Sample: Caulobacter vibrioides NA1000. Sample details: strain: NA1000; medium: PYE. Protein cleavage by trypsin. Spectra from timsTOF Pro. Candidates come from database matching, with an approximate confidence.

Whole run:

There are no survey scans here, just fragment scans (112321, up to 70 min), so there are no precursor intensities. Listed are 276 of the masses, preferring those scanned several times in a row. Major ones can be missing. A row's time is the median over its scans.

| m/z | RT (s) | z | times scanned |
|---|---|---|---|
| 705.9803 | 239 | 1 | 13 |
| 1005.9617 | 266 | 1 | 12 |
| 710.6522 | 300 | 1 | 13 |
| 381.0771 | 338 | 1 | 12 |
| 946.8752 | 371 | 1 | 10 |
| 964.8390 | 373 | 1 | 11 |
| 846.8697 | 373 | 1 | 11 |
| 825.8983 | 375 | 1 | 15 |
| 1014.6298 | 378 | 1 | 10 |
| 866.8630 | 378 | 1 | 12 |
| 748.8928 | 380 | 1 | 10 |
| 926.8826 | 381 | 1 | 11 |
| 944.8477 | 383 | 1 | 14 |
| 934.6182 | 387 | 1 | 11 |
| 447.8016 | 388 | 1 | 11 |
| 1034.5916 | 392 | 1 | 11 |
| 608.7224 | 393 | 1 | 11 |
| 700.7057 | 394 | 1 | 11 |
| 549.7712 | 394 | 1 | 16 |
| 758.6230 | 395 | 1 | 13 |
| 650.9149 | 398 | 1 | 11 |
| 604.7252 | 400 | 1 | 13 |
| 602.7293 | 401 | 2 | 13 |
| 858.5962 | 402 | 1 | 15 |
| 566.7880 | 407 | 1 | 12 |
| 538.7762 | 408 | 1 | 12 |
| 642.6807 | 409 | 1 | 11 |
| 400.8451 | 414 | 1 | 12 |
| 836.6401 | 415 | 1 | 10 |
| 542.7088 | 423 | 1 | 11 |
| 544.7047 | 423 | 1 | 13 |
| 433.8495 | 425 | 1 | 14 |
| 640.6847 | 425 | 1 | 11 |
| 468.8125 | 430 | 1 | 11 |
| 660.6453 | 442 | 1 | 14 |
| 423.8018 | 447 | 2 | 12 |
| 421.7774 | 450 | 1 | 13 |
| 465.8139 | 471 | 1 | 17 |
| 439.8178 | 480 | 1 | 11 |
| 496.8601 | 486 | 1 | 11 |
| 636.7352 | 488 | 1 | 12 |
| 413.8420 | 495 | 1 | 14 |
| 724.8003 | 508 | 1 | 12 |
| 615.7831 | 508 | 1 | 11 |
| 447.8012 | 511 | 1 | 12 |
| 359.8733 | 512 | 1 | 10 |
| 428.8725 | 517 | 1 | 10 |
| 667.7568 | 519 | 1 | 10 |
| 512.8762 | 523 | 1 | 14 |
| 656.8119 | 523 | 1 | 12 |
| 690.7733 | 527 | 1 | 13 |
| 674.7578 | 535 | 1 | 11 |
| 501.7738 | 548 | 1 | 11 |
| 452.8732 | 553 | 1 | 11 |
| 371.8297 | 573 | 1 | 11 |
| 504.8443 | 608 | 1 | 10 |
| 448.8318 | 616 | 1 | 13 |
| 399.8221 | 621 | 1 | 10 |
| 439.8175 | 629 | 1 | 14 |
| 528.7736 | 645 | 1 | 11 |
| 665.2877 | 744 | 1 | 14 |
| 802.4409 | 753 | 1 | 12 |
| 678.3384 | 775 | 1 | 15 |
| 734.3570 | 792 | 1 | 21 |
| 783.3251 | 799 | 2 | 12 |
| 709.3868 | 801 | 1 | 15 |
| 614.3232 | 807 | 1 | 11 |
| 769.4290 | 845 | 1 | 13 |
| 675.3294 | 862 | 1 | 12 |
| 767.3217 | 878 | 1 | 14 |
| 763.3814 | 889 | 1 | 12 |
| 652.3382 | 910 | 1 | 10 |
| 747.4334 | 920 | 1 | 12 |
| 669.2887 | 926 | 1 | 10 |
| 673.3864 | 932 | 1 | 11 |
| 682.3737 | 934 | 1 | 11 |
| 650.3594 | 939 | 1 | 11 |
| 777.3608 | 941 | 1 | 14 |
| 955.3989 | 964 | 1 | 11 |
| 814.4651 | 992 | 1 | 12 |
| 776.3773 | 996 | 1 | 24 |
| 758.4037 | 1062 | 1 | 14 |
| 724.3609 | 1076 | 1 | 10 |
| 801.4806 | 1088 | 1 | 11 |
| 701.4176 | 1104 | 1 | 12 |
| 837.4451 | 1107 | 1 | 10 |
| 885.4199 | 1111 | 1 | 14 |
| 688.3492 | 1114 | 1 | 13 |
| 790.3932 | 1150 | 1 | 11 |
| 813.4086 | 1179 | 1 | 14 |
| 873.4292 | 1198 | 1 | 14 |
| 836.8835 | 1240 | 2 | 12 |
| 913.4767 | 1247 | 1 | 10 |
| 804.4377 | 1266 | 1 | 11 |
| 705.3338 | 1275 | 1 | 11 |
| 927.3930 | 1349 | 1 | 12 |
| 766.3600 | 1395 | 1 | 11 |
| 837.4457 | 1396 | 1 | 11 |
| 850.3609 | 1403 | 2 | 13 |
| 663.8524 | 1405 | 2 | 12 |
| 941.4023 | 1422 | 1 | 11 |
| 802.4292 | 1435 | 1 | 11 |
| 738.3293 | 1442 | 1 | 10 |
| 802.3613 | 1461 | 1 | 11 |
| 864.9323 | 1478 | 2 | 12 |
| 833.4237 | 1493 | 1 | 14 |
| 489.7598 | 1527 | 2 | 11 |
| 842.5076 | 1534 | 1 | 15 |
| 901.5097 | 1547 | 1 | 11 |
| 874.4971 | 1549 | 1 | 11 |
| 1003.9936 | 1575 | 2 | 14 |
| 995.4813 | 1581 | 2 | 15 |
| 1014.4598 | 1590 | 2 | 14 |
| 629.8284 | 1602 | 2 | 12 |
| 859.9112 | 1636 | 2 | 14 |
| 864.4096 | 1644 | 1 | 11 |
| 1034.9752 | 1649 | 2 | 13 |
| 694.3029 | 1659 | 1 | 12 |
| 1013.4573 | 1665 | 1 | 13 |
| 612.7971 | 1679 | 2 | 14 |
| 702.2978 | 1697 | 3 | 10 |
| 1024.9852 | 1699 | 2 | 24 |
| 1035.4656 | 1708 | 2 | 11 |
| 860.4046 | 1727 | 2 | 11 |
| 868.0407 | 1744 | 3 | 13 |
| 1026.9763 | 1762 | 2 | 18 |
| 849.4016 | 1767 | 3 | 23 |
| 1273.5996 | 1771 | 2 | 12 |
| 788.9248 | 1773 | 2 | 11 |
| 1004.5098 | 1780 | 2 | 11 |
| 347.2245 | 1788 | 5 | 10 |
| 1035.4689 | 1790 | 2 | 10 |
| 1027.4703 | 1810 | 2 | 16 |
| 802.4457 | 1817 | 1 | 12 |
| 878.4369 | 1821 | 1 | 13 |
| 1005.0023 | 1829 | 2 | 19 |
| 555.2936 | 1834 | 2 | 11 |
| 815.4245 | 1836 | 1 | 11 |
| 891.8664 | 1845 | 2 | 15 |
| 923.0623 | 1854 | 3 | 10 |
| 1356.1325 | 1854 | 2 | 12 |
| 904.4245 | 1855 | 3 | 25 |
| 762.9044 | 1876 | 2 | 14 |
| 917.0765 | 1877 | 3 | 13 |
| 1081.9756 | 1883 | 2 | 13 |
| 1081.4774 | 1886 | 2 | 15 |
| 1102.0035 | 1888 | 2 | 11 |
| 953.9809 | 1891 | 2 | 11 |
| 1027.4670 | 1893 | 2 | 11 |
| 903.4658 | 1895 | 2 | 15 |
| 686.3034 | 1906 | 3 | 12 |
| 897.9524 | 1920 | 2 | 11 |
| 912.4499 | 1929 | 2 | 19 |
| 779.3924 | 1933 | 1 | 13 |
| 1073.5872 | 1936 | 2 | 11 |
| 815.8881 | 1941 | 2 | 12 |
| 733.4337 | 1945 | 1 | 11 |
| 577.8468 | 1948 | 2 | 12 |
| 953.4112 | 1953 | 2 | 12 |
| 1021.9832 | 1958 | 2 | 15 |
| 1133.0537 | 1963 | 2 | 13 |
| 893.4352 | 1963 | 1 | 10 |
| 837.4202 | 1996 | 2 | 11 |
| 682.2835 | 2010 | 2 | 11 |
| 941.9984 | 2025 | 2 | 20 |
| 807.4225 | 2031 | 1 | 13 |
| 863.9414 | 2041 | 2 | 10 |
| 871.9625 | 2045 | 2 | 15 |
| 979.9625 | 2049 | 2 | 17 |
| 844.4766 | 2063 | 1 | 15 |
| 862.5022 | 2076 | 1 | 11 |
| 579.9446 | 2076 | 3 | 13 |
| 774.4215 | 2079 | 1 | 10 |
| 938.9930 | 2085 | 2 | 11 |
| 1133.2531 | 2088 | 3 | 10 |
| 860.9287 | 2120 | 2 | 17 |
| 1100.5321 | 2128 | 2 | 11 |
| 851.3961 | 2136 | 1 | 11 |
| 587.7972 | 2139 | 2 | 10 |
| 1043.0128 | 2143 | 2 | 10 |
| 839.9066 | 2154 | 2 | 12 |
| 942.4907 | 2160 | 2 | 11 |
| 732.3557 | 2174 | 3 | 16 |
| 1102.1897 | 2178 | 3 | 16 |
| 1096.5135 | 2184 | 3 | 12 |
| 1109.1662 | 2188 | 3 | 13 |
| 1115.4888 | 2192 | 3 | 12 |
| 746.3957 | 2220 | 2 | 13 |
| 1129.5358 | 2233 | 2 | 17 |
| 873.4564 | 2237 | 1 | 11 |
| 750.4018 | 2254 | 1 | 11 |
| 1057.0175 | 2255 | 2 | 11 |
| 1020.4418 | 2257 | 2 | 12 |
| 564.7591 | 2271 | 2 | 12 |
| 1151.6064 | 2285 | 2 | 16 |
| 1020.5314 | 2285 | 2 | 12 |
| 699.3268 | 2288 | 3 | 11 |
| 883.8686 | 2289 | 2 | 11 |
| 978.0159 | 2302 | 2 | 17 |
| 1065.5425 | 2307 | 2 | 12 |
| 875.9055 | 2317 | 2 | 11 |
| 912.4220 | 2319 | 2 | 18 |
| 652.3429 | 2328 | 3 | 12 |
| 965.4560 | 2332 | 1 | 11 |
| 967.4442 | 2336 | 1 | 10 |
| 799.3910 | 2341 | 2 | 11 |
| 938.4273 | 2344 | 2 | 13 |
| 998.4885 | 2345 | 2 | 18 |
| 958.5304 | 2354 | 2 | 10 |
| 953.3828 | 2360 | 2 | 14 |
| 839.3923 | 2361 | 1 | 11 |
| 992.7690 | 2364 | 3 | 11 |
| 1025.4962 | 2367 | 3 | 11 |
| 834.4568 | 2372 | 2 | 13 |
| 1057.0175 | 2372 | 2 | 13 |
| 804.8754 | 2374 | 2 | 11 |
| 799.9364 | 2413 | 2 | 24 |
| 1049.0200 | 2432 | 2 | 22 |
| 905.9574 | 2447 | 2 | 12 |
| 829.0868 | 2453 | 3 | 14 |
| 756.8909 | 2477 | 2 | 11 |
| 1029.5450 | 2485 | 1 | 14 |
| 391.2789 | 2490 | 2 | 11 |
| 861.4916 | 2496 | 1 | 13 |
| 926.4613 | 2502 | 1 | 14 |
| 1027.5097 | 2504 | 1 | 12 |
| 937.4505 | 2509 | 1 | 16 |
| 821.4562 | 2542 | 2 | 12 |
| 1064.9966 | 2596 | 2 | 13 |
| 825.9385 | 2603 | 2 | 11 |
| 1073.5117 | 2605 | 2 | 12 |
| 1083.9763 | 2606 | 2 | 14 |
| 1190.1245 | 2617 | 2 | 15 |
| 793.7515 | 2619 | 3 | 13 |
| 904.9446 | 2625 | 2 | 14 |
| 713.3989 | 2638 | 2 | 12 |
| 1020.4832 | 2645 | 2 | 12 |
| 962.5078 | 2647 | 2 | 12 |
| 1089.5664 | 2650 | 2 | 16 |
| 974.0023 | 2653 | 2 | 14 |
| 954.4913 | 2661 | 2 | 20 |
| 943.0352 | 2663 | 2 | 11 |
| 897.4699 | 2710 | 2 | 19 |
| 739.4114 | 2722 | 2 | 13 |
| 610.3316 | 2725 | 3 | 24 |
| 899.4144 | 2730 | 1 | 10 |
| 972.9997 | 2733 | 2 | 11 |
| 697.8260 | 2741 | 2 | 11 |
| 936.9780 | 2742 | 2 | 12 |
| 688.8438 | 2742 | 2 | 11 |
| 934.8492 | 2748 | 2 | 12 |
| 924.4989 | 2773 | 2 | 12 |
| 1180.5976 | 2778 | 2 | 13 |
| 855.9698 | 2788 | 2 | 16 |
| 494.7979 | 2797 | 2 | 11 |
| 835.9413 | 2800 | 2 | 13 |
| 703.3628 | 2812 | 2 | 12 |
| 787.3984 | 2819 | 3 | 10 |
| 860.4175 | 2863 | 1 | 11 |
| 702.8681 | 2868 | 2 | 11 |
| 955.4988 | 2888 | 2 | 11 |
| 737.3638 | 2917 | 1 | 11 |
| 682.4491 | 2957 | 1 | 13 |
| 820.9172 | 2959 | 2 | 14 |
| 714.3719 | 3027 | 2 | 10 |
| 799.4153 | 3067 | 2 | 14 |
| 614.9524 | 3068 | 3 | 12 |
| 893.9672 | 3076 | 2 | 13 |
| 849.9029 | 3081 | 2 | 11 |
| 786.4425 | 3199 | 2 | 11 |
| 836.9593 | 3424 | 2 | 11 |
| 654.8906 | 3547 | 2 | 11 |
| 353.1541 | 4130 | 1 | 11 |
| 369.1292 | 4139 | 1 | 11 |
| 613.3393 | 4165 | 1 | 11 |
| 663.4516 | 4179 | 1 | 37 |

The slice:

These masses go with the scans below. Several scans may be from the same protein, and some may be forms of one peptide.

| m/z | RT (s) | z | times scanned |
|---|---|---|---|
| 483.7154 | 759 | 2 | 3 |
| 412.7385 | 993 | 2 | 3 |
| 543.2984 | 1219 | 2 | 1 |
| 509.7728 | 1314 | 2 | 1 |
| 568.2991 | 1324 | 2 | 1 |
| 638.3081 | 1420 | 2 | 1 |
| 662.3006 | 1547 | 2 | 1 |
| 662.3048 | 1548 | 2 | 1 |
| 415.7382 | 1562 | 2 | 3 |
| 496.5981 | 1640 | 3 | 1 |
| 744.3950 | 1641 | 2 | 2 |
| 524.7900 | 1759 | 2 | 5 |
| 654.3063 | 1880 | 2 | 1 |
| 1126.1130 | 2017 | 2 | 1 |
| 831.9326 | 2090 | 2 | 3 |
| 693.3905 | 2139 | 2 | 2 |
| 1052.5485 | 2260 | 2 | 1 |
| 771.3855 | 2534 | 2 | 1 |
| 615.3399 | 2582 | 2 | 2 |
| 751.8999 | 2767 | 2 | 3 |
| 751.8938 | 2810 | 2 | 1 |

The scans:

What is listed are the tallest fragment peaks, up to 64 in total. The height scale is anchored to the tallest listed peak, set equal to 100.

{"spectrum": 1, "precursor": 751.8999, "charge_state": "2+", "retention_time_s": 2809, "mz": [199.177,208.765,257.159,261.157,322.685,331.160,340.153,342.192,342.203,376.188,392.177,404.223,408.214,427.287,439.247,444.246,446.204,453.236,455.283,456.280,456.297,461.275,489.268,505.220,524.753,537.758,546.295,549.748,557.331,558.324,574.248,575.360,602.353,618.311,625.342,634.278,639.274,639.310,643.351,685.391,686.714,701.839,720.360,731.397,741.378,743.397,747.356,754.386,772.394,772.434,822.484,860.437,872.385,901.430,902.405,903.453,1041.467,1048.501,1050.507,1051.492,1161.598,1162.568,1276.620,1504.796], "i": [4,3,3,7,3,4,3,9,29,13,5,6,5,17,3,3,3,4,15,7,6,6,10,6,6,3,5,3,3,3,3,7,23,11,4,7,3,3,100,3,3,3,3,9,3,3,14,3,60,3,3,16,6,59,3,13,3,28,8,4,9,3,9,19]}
Labelled peaks: 199.177: a2, 261.157: internal LF, 342.203: b3, 376.188: internal DLF, 404.223: y4, 427.287: a4, 455.283: b4, 489.268: internal LDLF, 524.753: y10(2+), 546.295: y6, 602.353: b5, 625.342: y7-H2O, 643.351: y7, 731.397: b6, 754.386: y8-H2O, 772.394: y8, 860.437: b7, 901.430: y9, 1048.501: y10, 1161.598: y11, 1276.620: y12
Top candidate: LLDLFEEPAAASAR
Posterior probability: 99%
Protein: Zinc-finger pilus regulatory protein ZitP (zitP, A0A0H3CAB7)

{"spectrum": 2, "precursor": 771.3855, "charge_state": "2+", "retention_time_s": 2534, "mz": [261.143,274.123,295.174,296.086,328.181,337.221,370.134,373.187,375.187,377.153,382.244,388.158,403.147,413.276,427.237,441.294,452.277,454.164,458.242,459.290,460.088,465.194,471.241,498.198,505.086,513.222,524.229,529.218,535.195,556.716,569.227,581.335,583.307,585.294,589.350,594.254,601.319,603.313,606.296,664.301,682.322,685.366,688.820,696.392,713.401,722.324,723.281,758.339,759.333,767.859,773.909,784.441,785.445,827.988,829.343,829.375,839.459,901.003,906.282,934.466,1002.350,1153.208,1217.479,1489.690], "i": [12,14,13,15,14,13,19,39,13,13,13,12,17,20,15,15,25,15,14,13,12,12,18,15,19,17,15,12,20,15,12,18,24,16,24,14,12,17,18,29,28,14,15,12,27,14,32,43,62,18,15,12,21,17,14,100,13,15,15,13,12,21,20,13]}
Labelled peaks: 261.143: y2, 274.123: b2, 373.187: b3, 498.198: internal PNNDG, 529.218: y5-H2O, 713.401: b7, 758.339: y7, 784.441: b8, 829.375: y8
Top candidate: C[Carbamidomethyl]IVAVGIAPNNDGLE
Posterior probability: 75%
Protein: Dihydrolipoyl dehydrogenase (CCNA_01805, A0A0H3C955), if the peptide is right

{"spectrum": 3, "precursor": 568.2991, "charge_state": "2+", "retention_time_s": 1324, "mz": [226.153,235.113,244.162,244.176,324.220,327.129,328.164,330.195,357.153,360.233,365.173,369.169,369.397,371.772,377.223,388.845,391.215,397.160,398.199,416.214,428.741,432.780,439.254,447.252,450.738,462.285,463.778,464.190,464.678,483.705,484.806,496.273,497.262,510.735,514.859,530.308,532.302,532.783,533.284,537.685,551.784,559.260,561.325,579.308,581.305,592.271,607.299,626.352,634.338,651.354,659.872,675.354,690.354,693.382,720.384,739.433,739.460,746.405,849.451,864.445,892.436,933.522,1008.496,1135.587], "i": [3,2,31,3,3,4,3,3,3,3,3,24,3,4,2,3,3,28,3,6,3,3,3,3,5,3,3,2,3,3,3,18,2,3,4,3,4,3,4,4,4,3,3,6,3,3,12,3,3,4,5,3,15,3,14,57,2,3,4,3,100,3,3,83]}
Labelled peaks: 226.153: y2-H2O, 244.162: y2, 369.169: a4, 397.160: b4, 398.199: y4-H2O, 416.214: y4, 496.273: internal PILGD, 532.783: y10(2+), 579.308: a6, 607.299: b6, 720.384: b7, 739.433: y7, 892.436: b9, 933.522: y9, 1135.587: p
Top candidate: AMGHPILGDPK
Posterior probability: 99%
Protein: Pseudouridine synthase (CCNA_02059, A0A0H3C9P6)

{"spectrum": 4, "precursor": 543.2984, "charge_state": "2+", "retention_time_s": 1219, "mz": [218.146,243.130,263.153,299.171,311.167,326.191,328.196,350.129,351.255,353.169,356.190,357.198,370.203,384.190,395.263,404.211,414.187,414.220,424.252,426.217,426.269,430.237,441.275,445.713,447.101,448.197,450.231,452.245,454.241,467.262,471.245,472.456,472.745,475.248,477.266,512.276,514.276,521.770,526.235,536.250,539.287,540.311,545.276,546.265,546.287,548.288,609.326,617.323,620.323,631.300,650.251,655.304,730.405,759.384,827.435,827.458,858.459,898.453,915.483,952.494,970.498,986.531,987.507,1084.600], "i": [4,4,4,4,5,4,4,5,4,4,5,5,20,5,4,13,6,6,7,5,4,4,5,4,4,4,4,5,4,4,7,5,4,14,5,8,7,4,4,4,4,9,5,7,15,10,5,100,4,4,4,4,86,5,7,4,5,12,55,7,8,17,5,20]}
Labelled peaks: 218.146: y2, 299.171: internal GQL, 328.196: a4, 356.190: b4, 404.211: y4, 452.245: b5-NH3, 475.248: y5, 540.311: b6, 546.287: y6, 617.323: y7, 730.405: y8, 858.459: y9, 898.453: y10-NH3, 915.483: y10, 986.531: y11
Top candidate: VAGQLAAAADAK
Posterior probability: 99%
Protein: Zinc-finger pilus regulatory protein ZitP (zitP, A0A0H3CAB7)

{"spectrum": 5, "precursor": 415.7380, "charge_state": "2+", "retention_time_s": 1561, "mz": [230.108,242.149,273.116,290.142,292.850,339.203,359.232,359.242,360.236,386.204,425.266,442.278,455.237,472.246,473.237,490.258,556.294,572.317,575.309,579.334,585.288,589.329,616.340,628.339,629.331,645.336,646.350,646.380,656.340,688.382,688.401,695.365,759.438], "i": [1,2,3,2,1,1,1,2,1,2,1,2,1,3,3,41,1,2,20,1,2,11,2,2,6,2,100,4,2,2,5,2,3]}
Labelled peaks: 242.149: b3, 273.116: y2-NH3, 290.142: y2, 386.204: y3-NH3, 472.246: y4-H2O, 473.237: y4-NH3, 490.258: y4, 589.329: y5, 628.339: y6-H2O, 629.331: y6-NH3, 646.350: y6, 759.438: y7
Top candidate: ALGVSLDR
Posterior probability: 99%
Protein: Dihydrolipoyl dehydrogenase (CCNA_01805, A0A0H3C955)

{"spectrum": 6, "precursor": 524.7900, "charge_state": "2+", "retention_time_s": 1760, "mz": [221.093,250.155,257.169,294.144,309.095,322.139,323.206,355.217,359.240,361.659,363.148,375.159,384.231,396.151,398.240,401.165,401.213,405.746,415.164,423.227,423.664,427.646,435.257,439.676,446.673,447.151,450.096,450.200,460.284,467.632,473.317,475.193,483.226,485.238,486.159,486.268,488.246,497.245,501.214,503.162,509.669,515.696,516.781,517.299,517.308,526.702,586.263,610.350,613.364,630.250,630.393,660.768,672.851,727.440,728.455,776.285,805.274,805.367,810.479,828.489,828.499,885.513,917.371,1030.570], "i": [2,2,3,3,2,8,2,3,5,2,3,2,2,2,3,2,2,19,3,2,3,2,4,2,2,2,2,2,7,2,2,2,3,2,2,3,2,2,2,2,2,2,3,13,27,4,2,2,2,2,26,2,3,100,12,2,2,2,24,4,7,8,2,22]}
Labelled peaks: 221.093: b2, 250.155: y5-H2O(2+), 294.144: a3, 322.139: b3, 355.217: y7-H2O(2+), 359.240: y3, 405.746: y8-H2O(2+), 460.284: y4, 517.308: y5, 613.364: y6-NH3, 630.393: y6, 727.440: y7, 810.479: y8-H2O, 828.489: y8, 885.513: y9
Top candidate: YGTPLGTALR
Posterior probability: 99%
Protein: TadC-related pilus assembly protein CpaH (cpaH, A0A0H3CC31)

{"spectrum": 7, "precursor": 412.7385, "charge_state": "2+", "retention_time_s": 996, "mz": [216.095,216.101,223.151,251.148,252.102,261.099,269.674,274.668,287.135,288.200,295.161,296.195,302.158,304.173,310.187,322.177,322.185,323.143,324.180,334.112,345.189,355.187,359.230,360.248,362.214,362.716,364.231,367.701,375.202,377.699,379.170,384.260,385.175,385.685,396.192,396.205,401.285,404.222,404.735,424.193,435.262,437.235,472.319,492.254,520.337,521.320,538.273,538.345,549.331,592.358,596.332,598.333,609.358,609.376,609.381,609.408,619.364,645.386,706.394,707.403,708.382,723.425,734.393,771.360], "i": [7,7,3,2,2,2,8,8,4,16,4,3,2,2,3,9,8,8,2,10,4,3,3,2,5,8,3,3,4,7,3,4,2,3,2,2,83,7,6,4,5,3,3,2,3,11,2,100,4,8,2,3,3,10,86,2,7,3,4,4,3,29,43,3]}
Labelled peaks: 216.095: b2, 288.200: y2, 322.185: internal HAL, 384.260: y3-NH3, 401.285: y3, 404.222: p-NH3(2+), 424.193: b4, 472.319: y4, 592.358: y5-NH3, 609.381: y5
Top candidate: QSHALIR
Posterior probability: 50%
Other contenders: QSHLAIR - 10%

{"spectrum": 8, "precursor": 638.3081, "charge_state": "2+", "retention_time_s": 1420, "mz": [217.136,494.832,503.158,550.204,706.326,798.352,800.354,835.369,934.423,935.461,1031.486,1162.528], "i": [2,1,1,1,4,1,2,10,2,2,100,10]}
Labelled peaks: 217.136: a2, 503.158: internal EDEE, 706.326: y6, 835.369: y7, 934.423: y8, 1031.486: y9, 1162.528: y10
Top candidate: IMPVEDEEVSK
Posterior probability: 99%
Protein: Dihydrolipoyl dehydrogenase (CCNA_01805, A0A0H3C955)

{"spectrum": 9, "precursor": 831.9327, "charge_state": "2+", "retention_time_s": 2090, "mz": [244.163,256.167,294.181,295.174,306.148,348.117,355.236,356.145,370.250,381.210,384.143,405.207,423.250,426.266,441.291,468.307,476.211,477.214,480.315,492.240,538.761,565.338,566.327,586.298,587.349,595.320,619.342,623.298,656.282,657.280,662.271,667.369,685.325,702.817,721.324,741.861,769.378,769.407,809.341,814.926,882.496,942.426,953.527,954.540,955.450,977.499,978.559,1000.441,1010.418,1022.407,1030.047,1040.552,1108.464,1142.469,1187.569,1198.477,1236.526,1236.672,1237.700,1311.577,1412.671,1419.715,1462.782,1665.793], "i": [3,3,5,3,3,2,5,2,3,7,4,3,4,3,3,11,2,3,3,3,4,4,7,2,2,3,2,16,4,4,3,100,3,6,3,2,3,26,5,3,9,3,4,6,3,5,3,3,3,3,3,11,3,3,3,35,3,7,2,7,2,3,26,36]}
Labelled peaks: 244.163: y2, 294.181: internal PPV, 356.145: internal EEP, 381.210: internal PPVS, 623.298: b6, 667.369: y13(2+), 769.407: y7, 882.496: y8, 953.527: y9, 1040.552: y10, 1236.672: y12, 1419.715: b14, 1462.782: y14
Top candidate: AEEPPVSALPGEELPK
Posterior probability: 99%
Protein: Zinc-finger pilus regulatory protein ZitP (zitP, A0A0H3CAB7)

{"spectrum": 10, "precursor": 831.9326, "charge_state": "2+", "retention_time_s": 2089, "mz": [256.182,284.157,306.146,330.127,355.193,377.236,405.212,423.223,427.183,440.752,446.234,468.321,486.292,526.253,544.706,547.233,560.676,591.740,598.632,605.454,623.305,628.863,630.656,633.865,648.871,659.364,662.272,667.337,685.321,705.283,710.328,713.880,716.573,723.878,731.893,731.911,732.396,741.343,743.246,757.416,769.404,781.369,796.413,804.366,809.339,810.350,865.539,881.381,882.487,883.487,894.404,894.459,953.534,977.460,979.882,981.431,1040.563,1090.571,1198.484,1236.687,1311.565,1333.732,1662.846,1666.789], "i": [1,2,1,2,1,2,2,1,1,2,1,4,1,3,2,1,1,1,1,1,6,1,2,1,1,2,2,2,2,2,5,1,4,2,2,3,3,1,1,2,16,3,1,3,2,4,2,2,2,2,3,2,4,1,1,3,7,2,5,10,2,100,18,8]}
The same precursor as scan 9 and at about the same time. Shared peaks include that scan's b6, y7, y8, y9, y10 and y12.
Labelled peaks: 330.127: b3, 423.223: internal EPPV, 427.183: b4, 486.292: y4, 526.253: internal PGEEL, 623.305: b6, 710.328: b7, 731.893: y14(2+), 732.396: y14(2+) 13C, 769.404: y7, 781.369: b8, 796.413: y15(2+), 882.487: y8, 883.487: y8 13C, 894.459: b9, 953.534: y9, 1040.563: y10, 1236.687: y12, 1333.732: y13
Top candidate: AEEPPVSALPGEELPK
Posterior probability: 99%
Protein: Zinc-finger pilus regulatory protein ZitP (zitP, A0A0H3CAB7)

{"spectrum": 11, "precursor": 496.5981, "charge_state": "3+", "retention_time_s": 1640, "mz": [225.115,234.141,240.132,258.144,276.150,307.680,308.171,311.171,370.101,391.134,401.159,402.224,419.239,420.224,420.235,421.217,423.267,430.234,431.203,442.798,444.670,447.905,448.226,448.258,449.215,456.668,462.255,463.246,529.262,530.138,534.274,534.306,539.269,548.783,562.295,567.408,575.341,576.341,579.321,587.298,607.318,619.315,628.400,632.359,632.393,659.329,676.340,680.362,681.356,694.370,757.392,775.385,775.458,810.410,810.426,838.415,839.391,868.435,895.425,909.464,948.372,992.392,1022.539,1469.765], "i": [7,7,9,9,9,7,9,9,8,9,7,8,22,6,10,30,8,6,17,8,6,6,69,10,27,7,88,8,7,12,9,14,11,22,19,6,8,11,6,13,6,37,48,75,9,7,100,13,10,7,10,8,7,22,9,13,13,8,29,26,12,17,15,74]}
Labelled peaks: 225.115: b4-NH3(2+), 258.144: y2-H2O, 276.150: y2, 307.680: y6-H2O(2+), 308.171: y6-NH3(2+), 311.171: b3-H2O, 448.226: b4-H2O, 449.215: b4-NH3, 462.255: y4, 548.783: b11-NH3(2+), 562.295: b5-NH3, 575.341: y5, 579.321: b5, 619.315: b6-NH3, 632.359: y6, 676.340: b7-NH3, 680.362: y13(2+), 838.415: b8-H2O, 839.391: b8-NH3, 895.425: b9-H2O, 909.464: y9, 1022.539: y10
Top candidate: QLSHLGGYGLSVEK
Posterior probability: 99%
Protein: Dihydrolipoyl dehydrogenase (CCNA_01805, A0A0H3C955)

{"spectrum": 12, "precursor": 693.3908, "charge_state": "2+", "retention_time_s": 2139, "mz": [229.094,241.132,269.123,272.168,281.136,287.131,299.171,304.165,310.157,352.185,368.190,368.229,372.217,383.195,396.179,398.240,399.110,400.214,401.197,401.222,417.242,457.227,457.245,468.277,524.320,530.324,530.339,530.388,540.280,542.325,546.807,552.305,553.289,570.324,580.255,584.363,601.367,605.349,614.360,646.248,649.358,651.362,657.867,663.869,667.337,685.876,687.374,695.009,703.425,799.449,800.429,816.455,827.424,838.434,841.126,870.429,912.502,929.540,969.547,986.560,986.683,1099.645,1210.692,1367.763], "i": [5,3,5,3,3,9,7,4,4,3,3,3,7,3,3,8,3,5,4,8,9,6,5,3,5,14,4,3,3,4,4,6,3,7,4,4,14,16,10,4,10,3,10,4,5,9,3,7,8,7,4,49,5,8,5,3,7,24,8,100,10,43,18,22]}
Labelled peaks: 269.123: b3-H2O, 287.131: b3, 299.171: internal QLG, 304.165: y2, 383.195: b4-NH3, 398.240: internal LGLN, 400.214: b4, 417.242: y3, 457.245: b5, 530.324: y4, 542.325: a6, 552.305: b6-H2O, 553.289: b6-NH3, 570.324: b6, 601.367: y5, 605.349: y11-H2O(2+), 614.360: y11(2+), 649.358: y12-NH3(2+), 657.867: y12(2+), 667.337: b7-NH3, 816.455: y7, 838.434: b9-H2O, 912.502: y8-NH3, 929.540: y8, 969.547: b10, 986.560: y9, 1099.645: y10, 1210.692: y11-NH3
Top candidate: ASQLGLNTAIIER
Posterior probability: 99%
Protein: Dihydrolipoyl dehydrogenase (CCNA_01805, A0A0H3C955)

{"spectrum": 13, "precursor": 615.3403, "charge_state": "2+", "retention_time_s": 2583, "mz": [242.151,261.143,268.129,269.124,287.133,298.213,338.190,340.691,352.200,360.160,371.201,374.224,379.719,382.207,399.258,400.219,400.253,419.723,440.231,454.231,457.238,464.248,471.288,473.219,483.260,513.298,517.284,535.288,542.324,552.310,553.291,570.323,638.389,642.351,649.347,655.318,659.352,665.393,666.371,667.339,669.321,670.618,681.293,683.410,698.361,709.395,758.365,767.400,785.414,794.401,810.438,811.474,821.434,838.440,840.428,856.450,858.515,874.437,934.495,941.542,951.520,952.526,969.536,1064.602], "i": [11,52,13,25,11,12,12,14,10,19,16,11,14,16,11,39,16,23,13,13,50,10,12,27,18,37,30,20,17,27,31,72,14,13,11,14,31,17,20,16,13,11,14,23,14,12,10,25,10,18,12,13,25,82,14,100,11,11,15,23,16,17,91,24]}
Relative to scan 12, this peptide measures about 156.10 Da lighter. Recurring here: scan 12's b3, b4, b5, b6 and b10. Shifted by that mass: scan 12's y3 to 261.143 (y2 here), y4 to 374.224 (y3 here).
Labelled peaks: 242.151: internal QL, 261.143: y2, 269.124: b3-H2O, 287.133: b3, 298.213: internal AII, 374.224: y3, 382.207: b4-H2O, 399.258: internal TAII, 400.219: b4, 457.238: b5, 552.310: b6-H2O, 553.291: b6-NH3, 570.323: b6, 642.351: y6-H2O, 667.339: b7-NH3, 767.400: b8-H2O, 785.414: b8, 838.440: b9-H2O, 856.450: b9, 941.542: a10, 951.520: b10-H2O, 952.526: b10-H2O 13C, 969.536: b10, 1064.602: b11-H2O
Top candidate: ASQLGLNTAIIE
Posterior probability: 99%
Protein: Dihydrolipoyl dehydrogenase (CCNA_01805, A0A0H3C955)

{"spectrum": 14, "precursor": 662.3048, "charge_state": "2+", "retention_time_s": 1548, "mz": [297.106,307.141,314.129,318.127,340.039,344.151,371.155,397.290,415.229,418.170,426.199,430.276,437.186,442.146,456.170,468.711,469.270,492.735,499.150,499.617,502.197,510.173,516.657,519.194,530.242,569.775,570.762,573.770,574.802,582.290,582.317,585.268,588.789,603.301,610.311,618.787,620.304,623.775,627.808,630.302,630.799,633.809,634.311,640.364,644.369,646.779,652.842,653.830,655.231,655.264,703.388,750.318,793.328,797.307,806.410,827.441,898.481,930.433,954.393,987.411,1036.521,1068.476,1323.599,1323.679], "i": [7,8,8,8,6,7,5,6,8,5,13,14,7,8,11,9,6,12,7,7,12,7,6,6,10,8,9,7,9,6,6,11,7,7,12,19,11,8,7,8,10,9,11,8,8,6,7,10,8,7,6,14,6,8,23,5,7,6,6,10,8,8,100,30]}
Labelled peaks: 371.155: b4, 430.276: y4, 468.711: y9-NH3(2+), 618.787: y12(2+), 630.302: p-CH4SO(2+), 630.799: p-CH4SO(2+) 13C, 806.410: y8, 1068.476: y10, 1323.599: p
Top candidate: SPADM[Oxidation]GFGDAAIR
Posterior probability: 80%
Protein: TonB1 protein (tonB1, A0A0H3C912), if the peptide is right

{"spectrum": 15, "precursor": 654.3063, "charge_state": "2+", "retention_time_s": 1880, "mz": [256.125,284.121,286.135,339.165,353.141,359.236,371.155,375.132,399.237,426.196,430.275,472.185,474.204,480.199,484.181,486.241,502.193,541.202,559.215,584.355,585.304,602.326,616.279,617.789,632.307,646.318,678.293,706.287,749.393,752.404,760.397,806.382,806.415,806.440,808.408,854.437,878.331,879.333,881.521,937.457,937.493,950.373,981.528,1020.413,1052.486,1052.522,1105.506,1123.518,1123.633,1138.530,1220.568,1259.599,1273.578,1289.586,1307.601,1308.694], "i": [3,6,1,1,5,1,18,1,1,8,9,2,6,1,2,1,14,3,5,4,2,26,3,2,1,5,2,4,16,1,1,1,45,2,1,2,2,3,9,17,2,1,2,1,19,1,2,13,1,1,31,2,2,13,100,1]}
Labelled peaks: 256.125: b3, 284.121: internal PAD, 353.141: b4-H2O, 359.236: y3, 371.155: b4, 375.132: internal ADMG, 430.275: y4, 472.185: internal PADMG, 474.204: a5, 484.181: b5-H2O, 502.193: b5, 541.202: b6-H2O, 559.215: b6, 585.304: y6-NH3, 602.326: y6, 678.293: a7, 706.287: b7, 749.393: y7, 806.415: y8, 878.331: b9, 937.457: y9, 1020.413: b11, 1052.486: y10, 1105.506: y11-H2O, 1123.518: y11, 1220.568: y12, 1307.601: p
Top candidate: SPADMGFGDAAIR
Posterior probability: 99%
Protein: TonB1 protein (tonB1, A0A0H3C912)

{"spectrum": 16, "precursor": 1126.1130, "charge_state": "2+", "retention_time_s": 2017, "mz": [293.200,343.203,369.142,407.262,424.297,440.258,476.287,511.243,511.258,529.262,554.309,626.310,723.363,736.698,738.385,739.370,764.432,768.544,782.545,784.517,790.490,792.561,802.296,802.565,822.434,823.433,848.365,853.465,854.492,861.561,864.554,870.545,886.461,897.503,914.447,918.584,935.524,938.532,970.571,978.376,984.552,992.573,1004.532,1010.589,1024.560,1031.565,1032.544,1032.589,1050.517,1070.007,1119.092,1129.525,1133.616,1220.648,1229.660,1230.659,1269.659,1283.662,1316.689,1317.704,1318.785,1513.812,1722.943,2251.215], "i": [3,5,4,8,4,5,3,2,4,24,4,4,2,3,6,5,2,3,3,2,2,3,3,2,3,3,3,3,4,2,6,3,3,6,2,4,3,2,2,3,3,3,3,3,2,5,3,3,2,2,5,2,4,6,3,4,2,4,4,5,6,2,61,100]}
Labelled peaks: 343.203: y3, 407.262: internal PPVI, 440.258: y4, 511.258: b5-H2O, 529.262: b5, 554.309: y5, 626.310: b6, 723.363: b7, 738.385: y7, 822.434: b8, 853.465: y17-NH3(2+), 897.503: y18(2+), 935.524: b9, 1004.532: b10-H2O, 1031.565: y10, 1220.648: b12, 1229.660: y12, 1230.659: y12 13C, 1316.689: y13, 1317.704: b13, 1513.812: b15, 1722.943: y17
Top candidate: VEQTAPPVISPTPPVPSNPPAR
Posterior probability: 99%
Protein: TonB1 protein (tonB1, A0A0H3C912)

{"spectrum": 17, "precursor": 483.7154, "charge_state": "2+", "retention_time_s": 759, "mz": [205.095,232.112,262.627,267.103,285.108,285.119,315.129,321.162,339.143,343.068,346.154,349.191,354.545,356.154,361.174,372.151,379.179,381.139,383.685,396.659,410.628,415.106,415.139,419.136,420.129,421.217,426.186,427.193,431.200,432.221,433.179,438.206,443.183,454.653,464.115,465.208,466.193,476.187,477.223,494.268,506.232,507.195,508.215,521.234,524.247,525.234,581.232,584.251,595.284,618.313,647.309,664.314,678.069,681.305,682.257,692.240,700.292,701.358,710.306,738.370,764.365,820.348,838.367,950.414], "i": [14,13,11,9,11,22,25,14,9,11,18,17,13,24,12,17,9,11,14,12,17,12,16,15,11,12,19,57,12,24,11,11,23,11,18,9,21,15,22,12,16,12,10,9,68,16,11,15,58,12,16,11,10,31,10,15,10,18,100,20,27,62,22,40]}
Labelled peaks: 262.627: y5(2+), 285.119: y2, 315.129: internal AQD, 356.154: y3, 372.151: b4, 427.193: y4, 443.183: b5, 506.232: y5-H2O, 524.247: y5, 595.284: y6, 710.306: y7, 820.348: y8-H2O, 838.367: y8
Top candidate: GAQDAPAAHE
Posterior probability: 99%
Protein: Zinc-finger pilus regulatory protein ZitP (zitP, A0A0H3CAB7)

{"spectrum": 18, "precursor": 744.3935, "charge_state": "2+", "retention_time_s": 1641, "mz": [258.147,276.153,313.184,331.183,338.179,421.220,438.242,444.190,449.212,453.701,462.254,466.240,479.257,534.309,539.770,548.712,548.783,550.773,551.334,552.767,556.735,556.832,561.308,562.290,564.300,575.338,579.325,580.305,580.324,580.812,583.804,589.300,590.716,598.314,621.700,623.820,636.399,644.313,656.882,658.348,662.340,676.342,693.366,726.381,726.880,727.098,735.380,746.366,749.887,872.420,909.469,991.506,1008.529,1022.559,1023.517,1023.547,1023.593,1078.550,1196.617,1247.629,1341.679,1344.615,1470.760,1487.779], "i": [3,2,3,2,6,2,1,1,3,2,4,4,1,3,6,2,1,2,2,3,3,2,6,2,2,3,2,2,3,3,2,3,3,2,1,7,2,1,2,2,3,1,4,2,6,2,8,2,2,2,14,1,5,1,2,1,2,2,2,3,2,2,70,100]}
Same neutral mass as scan 11, in a different charge state and at about the same time. The peaks in common include that scan's b5, y2, y4, y5, y9 and y10.
Labelled peaks: 258.147: y2-H2O, 276.153: y2, 338.179: b7-H2O(2+), 438.242: a4, 449.212: b4-NH3, 462.254: y4, 466.240: b4, 548.783: b11-NH3(2+), 561.308: b5-H2O, 562.290: b5-NH3, 575.338: y5, 579.325: b5, 580.305: y11(2+), 598.314: b12-NH3(2+), 623.820: y12(2+), 662.340: b13-H2O(2+), 676.342: b7-NH3, 693.366: b7, 735.380: p-H2O(2+), 909.469: y9, 1008.529: b10-H2O, 1022.559: y10, 1341.679: b13, 1487.779: p
Top candidate: QLSHLGGYGLSVEK
Posterior probability: 99%
Protein: Dihydrolipoyl dehydrogenase (CCNA_01805, A0A0H3C955)

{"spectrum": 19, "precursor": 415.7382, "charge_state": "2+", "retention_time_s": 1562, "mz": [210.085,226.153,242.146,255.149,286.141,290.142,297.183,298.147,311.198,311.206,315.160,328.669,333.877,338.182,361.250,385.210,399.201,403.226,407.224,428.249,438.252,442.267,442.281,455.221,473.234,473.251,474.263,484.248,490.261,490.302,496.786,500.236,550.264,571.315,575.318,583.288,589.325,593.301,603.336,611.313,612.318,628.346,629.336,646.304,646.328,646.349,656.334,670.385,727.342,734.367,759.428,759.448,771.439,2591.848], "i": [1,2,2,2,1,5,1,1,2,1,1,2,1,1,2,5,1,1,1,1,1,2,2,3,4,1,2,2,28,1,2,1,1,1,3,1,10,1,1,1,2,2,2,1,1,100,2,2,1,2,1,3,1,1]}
The same precursor as scan 5 and at about the same time. Recurring here: scan 5's b3, y2, y4, y5, y6 and y7.
Labelled peaks: 242.146: b3, 290.142: y2, 315.160: y6-NH3(2+), 385.210: y3-H2O, 403.226: y3, 407.224: p-NH3(2+), 428.249: b5, 473.234: y4-NH3, 490.261: y4, 571.315: y5-H2O, 589.325: y5, 628.346: y6-H2O, 629.336: y6-NH3, 646.349: y6, 759.428: y7
Top candidate: ALGVSLDR
Posterior probability: 99%
Protein: Dihydrolipoyl dehydrogenase (CCNA_01805, A0A0H3C955)

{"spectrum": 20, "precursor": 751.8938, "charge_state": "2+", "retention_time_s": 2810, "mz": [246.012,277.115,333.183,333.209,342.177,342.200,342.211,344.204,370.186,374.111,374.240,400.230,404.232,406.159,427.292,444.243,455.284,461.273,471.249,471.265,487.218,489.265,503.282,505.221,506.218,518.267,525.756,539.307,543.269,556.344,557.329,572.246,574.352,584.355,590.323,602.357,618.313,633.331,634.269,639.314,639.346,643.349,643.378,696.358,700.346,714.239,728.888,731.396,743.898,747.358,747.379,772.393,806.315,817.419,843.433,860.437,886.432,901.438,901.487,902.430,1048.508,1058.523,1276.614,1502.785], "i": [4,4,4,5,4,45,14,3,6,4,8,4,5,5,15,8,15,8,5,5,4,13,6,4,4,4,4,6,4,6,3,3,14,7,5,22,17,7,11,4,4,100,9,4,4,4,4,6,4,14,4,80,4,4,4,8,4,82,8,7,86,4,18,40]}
The same precursor as scan 1 and at about the same time. The peaks in common include that scan's b6, b7, y4, y7, y8, y9, y10 and y12.
Labelled peaks: 333.183: y3, 342.200: b3, 404.232: y4, 406.159: internal FEE, 427.292: a4, 455.284: b4, 584.355: b5-H2O, 602.357: b5, 643.349: y7, 731.396: b6, 772.393: y8, 860.437: b7, 901.438: y9, 1048.508: y10, 1276.614: y12, 1502.785: p
Top candidate: LLDLFEEPAAASAR
Posterior probability: 99%
Protein: Zinc-finger pilus regulatory protein ZitP (zitP, A0A0H3CAB7)

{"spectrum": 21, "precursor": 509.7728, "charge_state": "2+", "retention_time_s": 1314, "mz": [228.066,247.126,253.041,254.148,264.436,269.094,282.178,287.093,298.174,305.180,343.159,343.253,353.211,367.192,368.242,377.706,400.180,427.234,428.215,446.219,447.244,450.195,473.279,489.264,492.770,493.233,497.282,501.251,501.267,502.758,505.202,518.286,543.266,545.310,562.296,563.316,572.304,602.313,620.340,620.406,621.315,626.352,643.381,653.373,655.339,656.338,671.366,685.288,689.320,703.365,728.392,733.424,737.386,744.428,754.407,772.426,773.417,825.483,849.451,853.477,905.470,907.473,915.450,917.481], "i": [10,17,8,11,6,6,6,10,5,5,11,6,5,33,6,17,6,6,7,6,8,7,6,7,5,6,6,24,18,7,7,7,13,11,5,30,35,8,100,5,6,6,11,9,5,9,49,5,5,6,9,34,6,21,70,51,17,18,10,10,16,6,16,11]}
Labelled peaks: 247.126: y2, 343.159: internal DGVA, 377.706: b8-H2O(2+), 447.244: y4, 501.267: b5, 518.286: y5, 572.304: b6, 653.373: b7-H2O, 671.366: b7, 744.428: a8, 754.407: b8-H2O, 772.426: b8, 853.477: b9-H2O, 917.481: y9
Top candidate: TKDGVAVTVE
Posterior probability: 98%
Protein: Dihydrolipoyl dehydrogenase (CCNA_01805, A0A0H3C955)

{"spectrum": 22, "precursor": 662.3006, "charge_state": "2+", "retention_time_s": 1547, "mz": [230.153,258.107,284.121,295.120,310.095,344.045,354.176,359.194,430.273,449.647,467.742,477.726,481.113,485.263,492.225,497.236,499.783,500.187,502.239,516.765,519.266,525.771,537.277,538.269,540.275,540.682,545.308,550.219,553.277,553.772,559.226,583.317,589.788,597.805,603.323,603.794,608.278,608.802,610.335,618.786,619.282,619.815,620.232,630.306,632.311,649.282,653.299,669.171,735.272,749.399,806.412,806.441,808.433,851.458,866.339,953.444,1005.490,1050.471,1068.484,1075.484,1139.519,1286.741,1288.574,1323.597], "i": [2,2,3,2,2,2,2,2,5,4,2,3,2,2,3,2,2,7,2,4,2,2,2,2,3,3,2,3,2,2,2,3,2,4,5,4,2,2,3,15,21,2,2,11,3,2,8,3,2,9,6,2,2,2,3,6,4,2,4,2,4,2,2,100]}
Relative to scan 15, the neutral mass is about 15.99 Da heavier. Shared peaks include scan 15's y4, y7 and y8. Moved by the same mass: scan 15's y9 to 953.444, y10 to 1068.484, y11 to 1139.519.
Labelled peaks: 258.107: internal DAA, 430.273: y4, 500.187: b5-H2O, 545.308: y5, 618.786: y12(2+), 619.282: y12(2+) 13C, 630.306: p-CH4SO(2+), 653.299: p-H2O(2+), 749.399: y7, 806.412: y8, 953.444: y9, 1050.471: y10-H2O, 1068.484: y10, 1139.519: y11, 1323.597: p
Top candidate: SPADM[Oxidation]GFGDAAIR
Posterior probability: 99%
Protein: TonB1 protein (tonB1, A0A0H3C912)

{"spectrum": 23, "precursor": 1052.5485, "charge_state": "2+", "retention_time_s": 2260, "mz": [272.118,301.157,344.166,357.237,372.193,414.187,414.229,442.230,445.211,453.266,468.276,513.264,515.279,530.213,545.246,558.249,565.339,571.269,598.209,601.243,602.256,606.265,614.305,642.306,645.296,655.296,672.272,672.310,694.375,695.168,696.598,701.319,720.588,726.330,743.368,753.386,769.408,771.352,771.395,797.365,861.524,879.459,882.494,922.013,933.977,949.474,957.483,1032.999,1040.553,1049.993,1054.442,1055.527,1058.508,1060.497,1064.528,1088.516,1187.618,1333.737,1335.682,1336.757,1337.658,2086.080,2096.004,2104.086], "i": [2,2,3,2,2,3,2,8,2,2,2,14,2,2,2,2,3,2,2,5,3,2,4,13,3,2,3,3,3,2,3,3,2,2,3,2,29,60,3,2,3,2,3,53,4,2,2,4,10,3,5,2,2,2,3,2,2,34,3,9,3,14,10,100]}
Compared with scan 9, this peptide measures about 441.23 Da heavier. The peaks in common include scan 9's y7, y8 and y10. Shifted by that mass: scan 9's b6 to 1064.528 (b11 here).
Labelled peaks: 442.230: b5, 468.276: y4-H2O, 513.264: b6, 565.339: internal PPVSAL, 642.306: b7, 769.408: y7, 771.352: b8, 882.494: y8, 1040.553: y10, 1064.528: b11, 1333.737: y13, 1335.682: b14, 2104.086: p
Top candidate: AVAAEAEEPPVSALPGEELPK
Posterior probability: 80%
Protein: Zinc-finger pilus regulatory protein ZitP (zitP, A0A0H3CAB7), if the peptide is right

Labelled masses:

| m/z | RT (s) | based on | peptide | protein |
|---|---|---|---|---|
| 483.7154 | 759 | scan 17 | GAQDAPAAHE | zitP |
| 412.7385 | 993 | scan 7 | QSHALIR (only a guess) | - |
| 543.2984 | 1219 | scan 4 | VAGQLAAAADAK | zitP |
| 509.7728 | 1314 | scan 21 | TKDGVAVTVE | Dihydrolipoyl dehydrogenase (A0A0H3C955) |
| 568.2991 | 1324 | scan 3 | AMGHPILGDPK | Pseudouridine synthase (A0A0H3C9P6) |
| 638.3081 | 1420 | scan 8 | IMPVEDEEVSK | Dihydrolipoyl dehydrogenase (A0A0H3C955) |
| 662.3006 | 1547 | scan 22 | SPADM[Oxidation]GFGDAAIR | tonB1 |
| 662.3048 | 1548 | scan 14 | SPADM[Oxidation]GFGDAAIR (uncertain) | tonB1, if the peptide is right |
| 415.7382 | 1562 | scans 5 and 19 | ALGVSLDR | Dihydrolipoyl dehydrogenase (A0A0H3C955) |
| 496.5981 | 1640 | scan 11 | QLSHLGGYGLSVEK | Dihydrolipoyl dehydrogenase (A0A0H3C955) |
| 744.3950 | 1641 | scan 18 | QLSHLGGYGLSVEK | Dihydrolipoyl dehydrogenase (A0A0H3C955) |
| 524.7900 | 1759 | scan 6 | YGTPLGTALR | cpaH |
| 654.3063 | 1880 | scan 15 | SPADMGFGDAAIR | tonB1 |
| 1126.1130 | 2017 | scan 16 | VEQTAPPVISPTPPVPSNPPAR | tonB1 |
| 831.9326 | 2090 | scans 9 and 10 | AEEPPVSALPGEELPK | zitP |
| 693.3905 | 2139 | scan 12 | ASQLGLNTAIIER | Dihydrolipoyl dehydrogenase (A0A0H3C955) |
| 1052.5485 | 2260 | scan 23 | AVAAEAEEPPVSALPGEELPK (uncertain) | zitP, if the peptide is right |
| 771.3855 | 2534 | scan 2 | C[Carbamidomethyl]IVAVGIAPNNDGLE (uncertain) | Dihydrolipoyl dehydrogenase (A0A0H3C955), if the peptide is right |
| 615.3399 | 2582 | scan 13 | ASQLGLNTAIIE | Dihydrolipoyl dehydrogenase (A0A0H3C955) |
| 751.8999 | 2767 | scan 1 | LLDLFEEPAAASAR | zitP |
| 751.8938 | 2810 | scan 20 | LLDLFEEPAAASAR | zitP |

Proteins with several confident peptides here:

- Scans 1, 4, 9, 10, 17 and 20: 4 peptides of Zinc-finger pilus regulatory protein ZitP (zitP, A0A0H3CAB7). These scans cover residues 53-66, 83-98, 215-226 and 283-292 of its 319 residues. Scan 23 may belong here too.
- Scans 5, 8, 11, 12, 13, 18, 19 and 21: 6 peptides of Dihydrolipoyl dehydrogenase (CCNA_01805, A0A0H3C955). These scans cover residues 23-35, 62-75, 213-223, 248-257 and 285-292 of its 466 residues. Scan 2 may belong here too.
- Scans 15, 16 and 22: 2 peptides of TonB1 protein (tonB1, A0A0H3C912). These scans cover residues 122-143 and 199-211 of its 243 residues. Scan 14 may belong here too.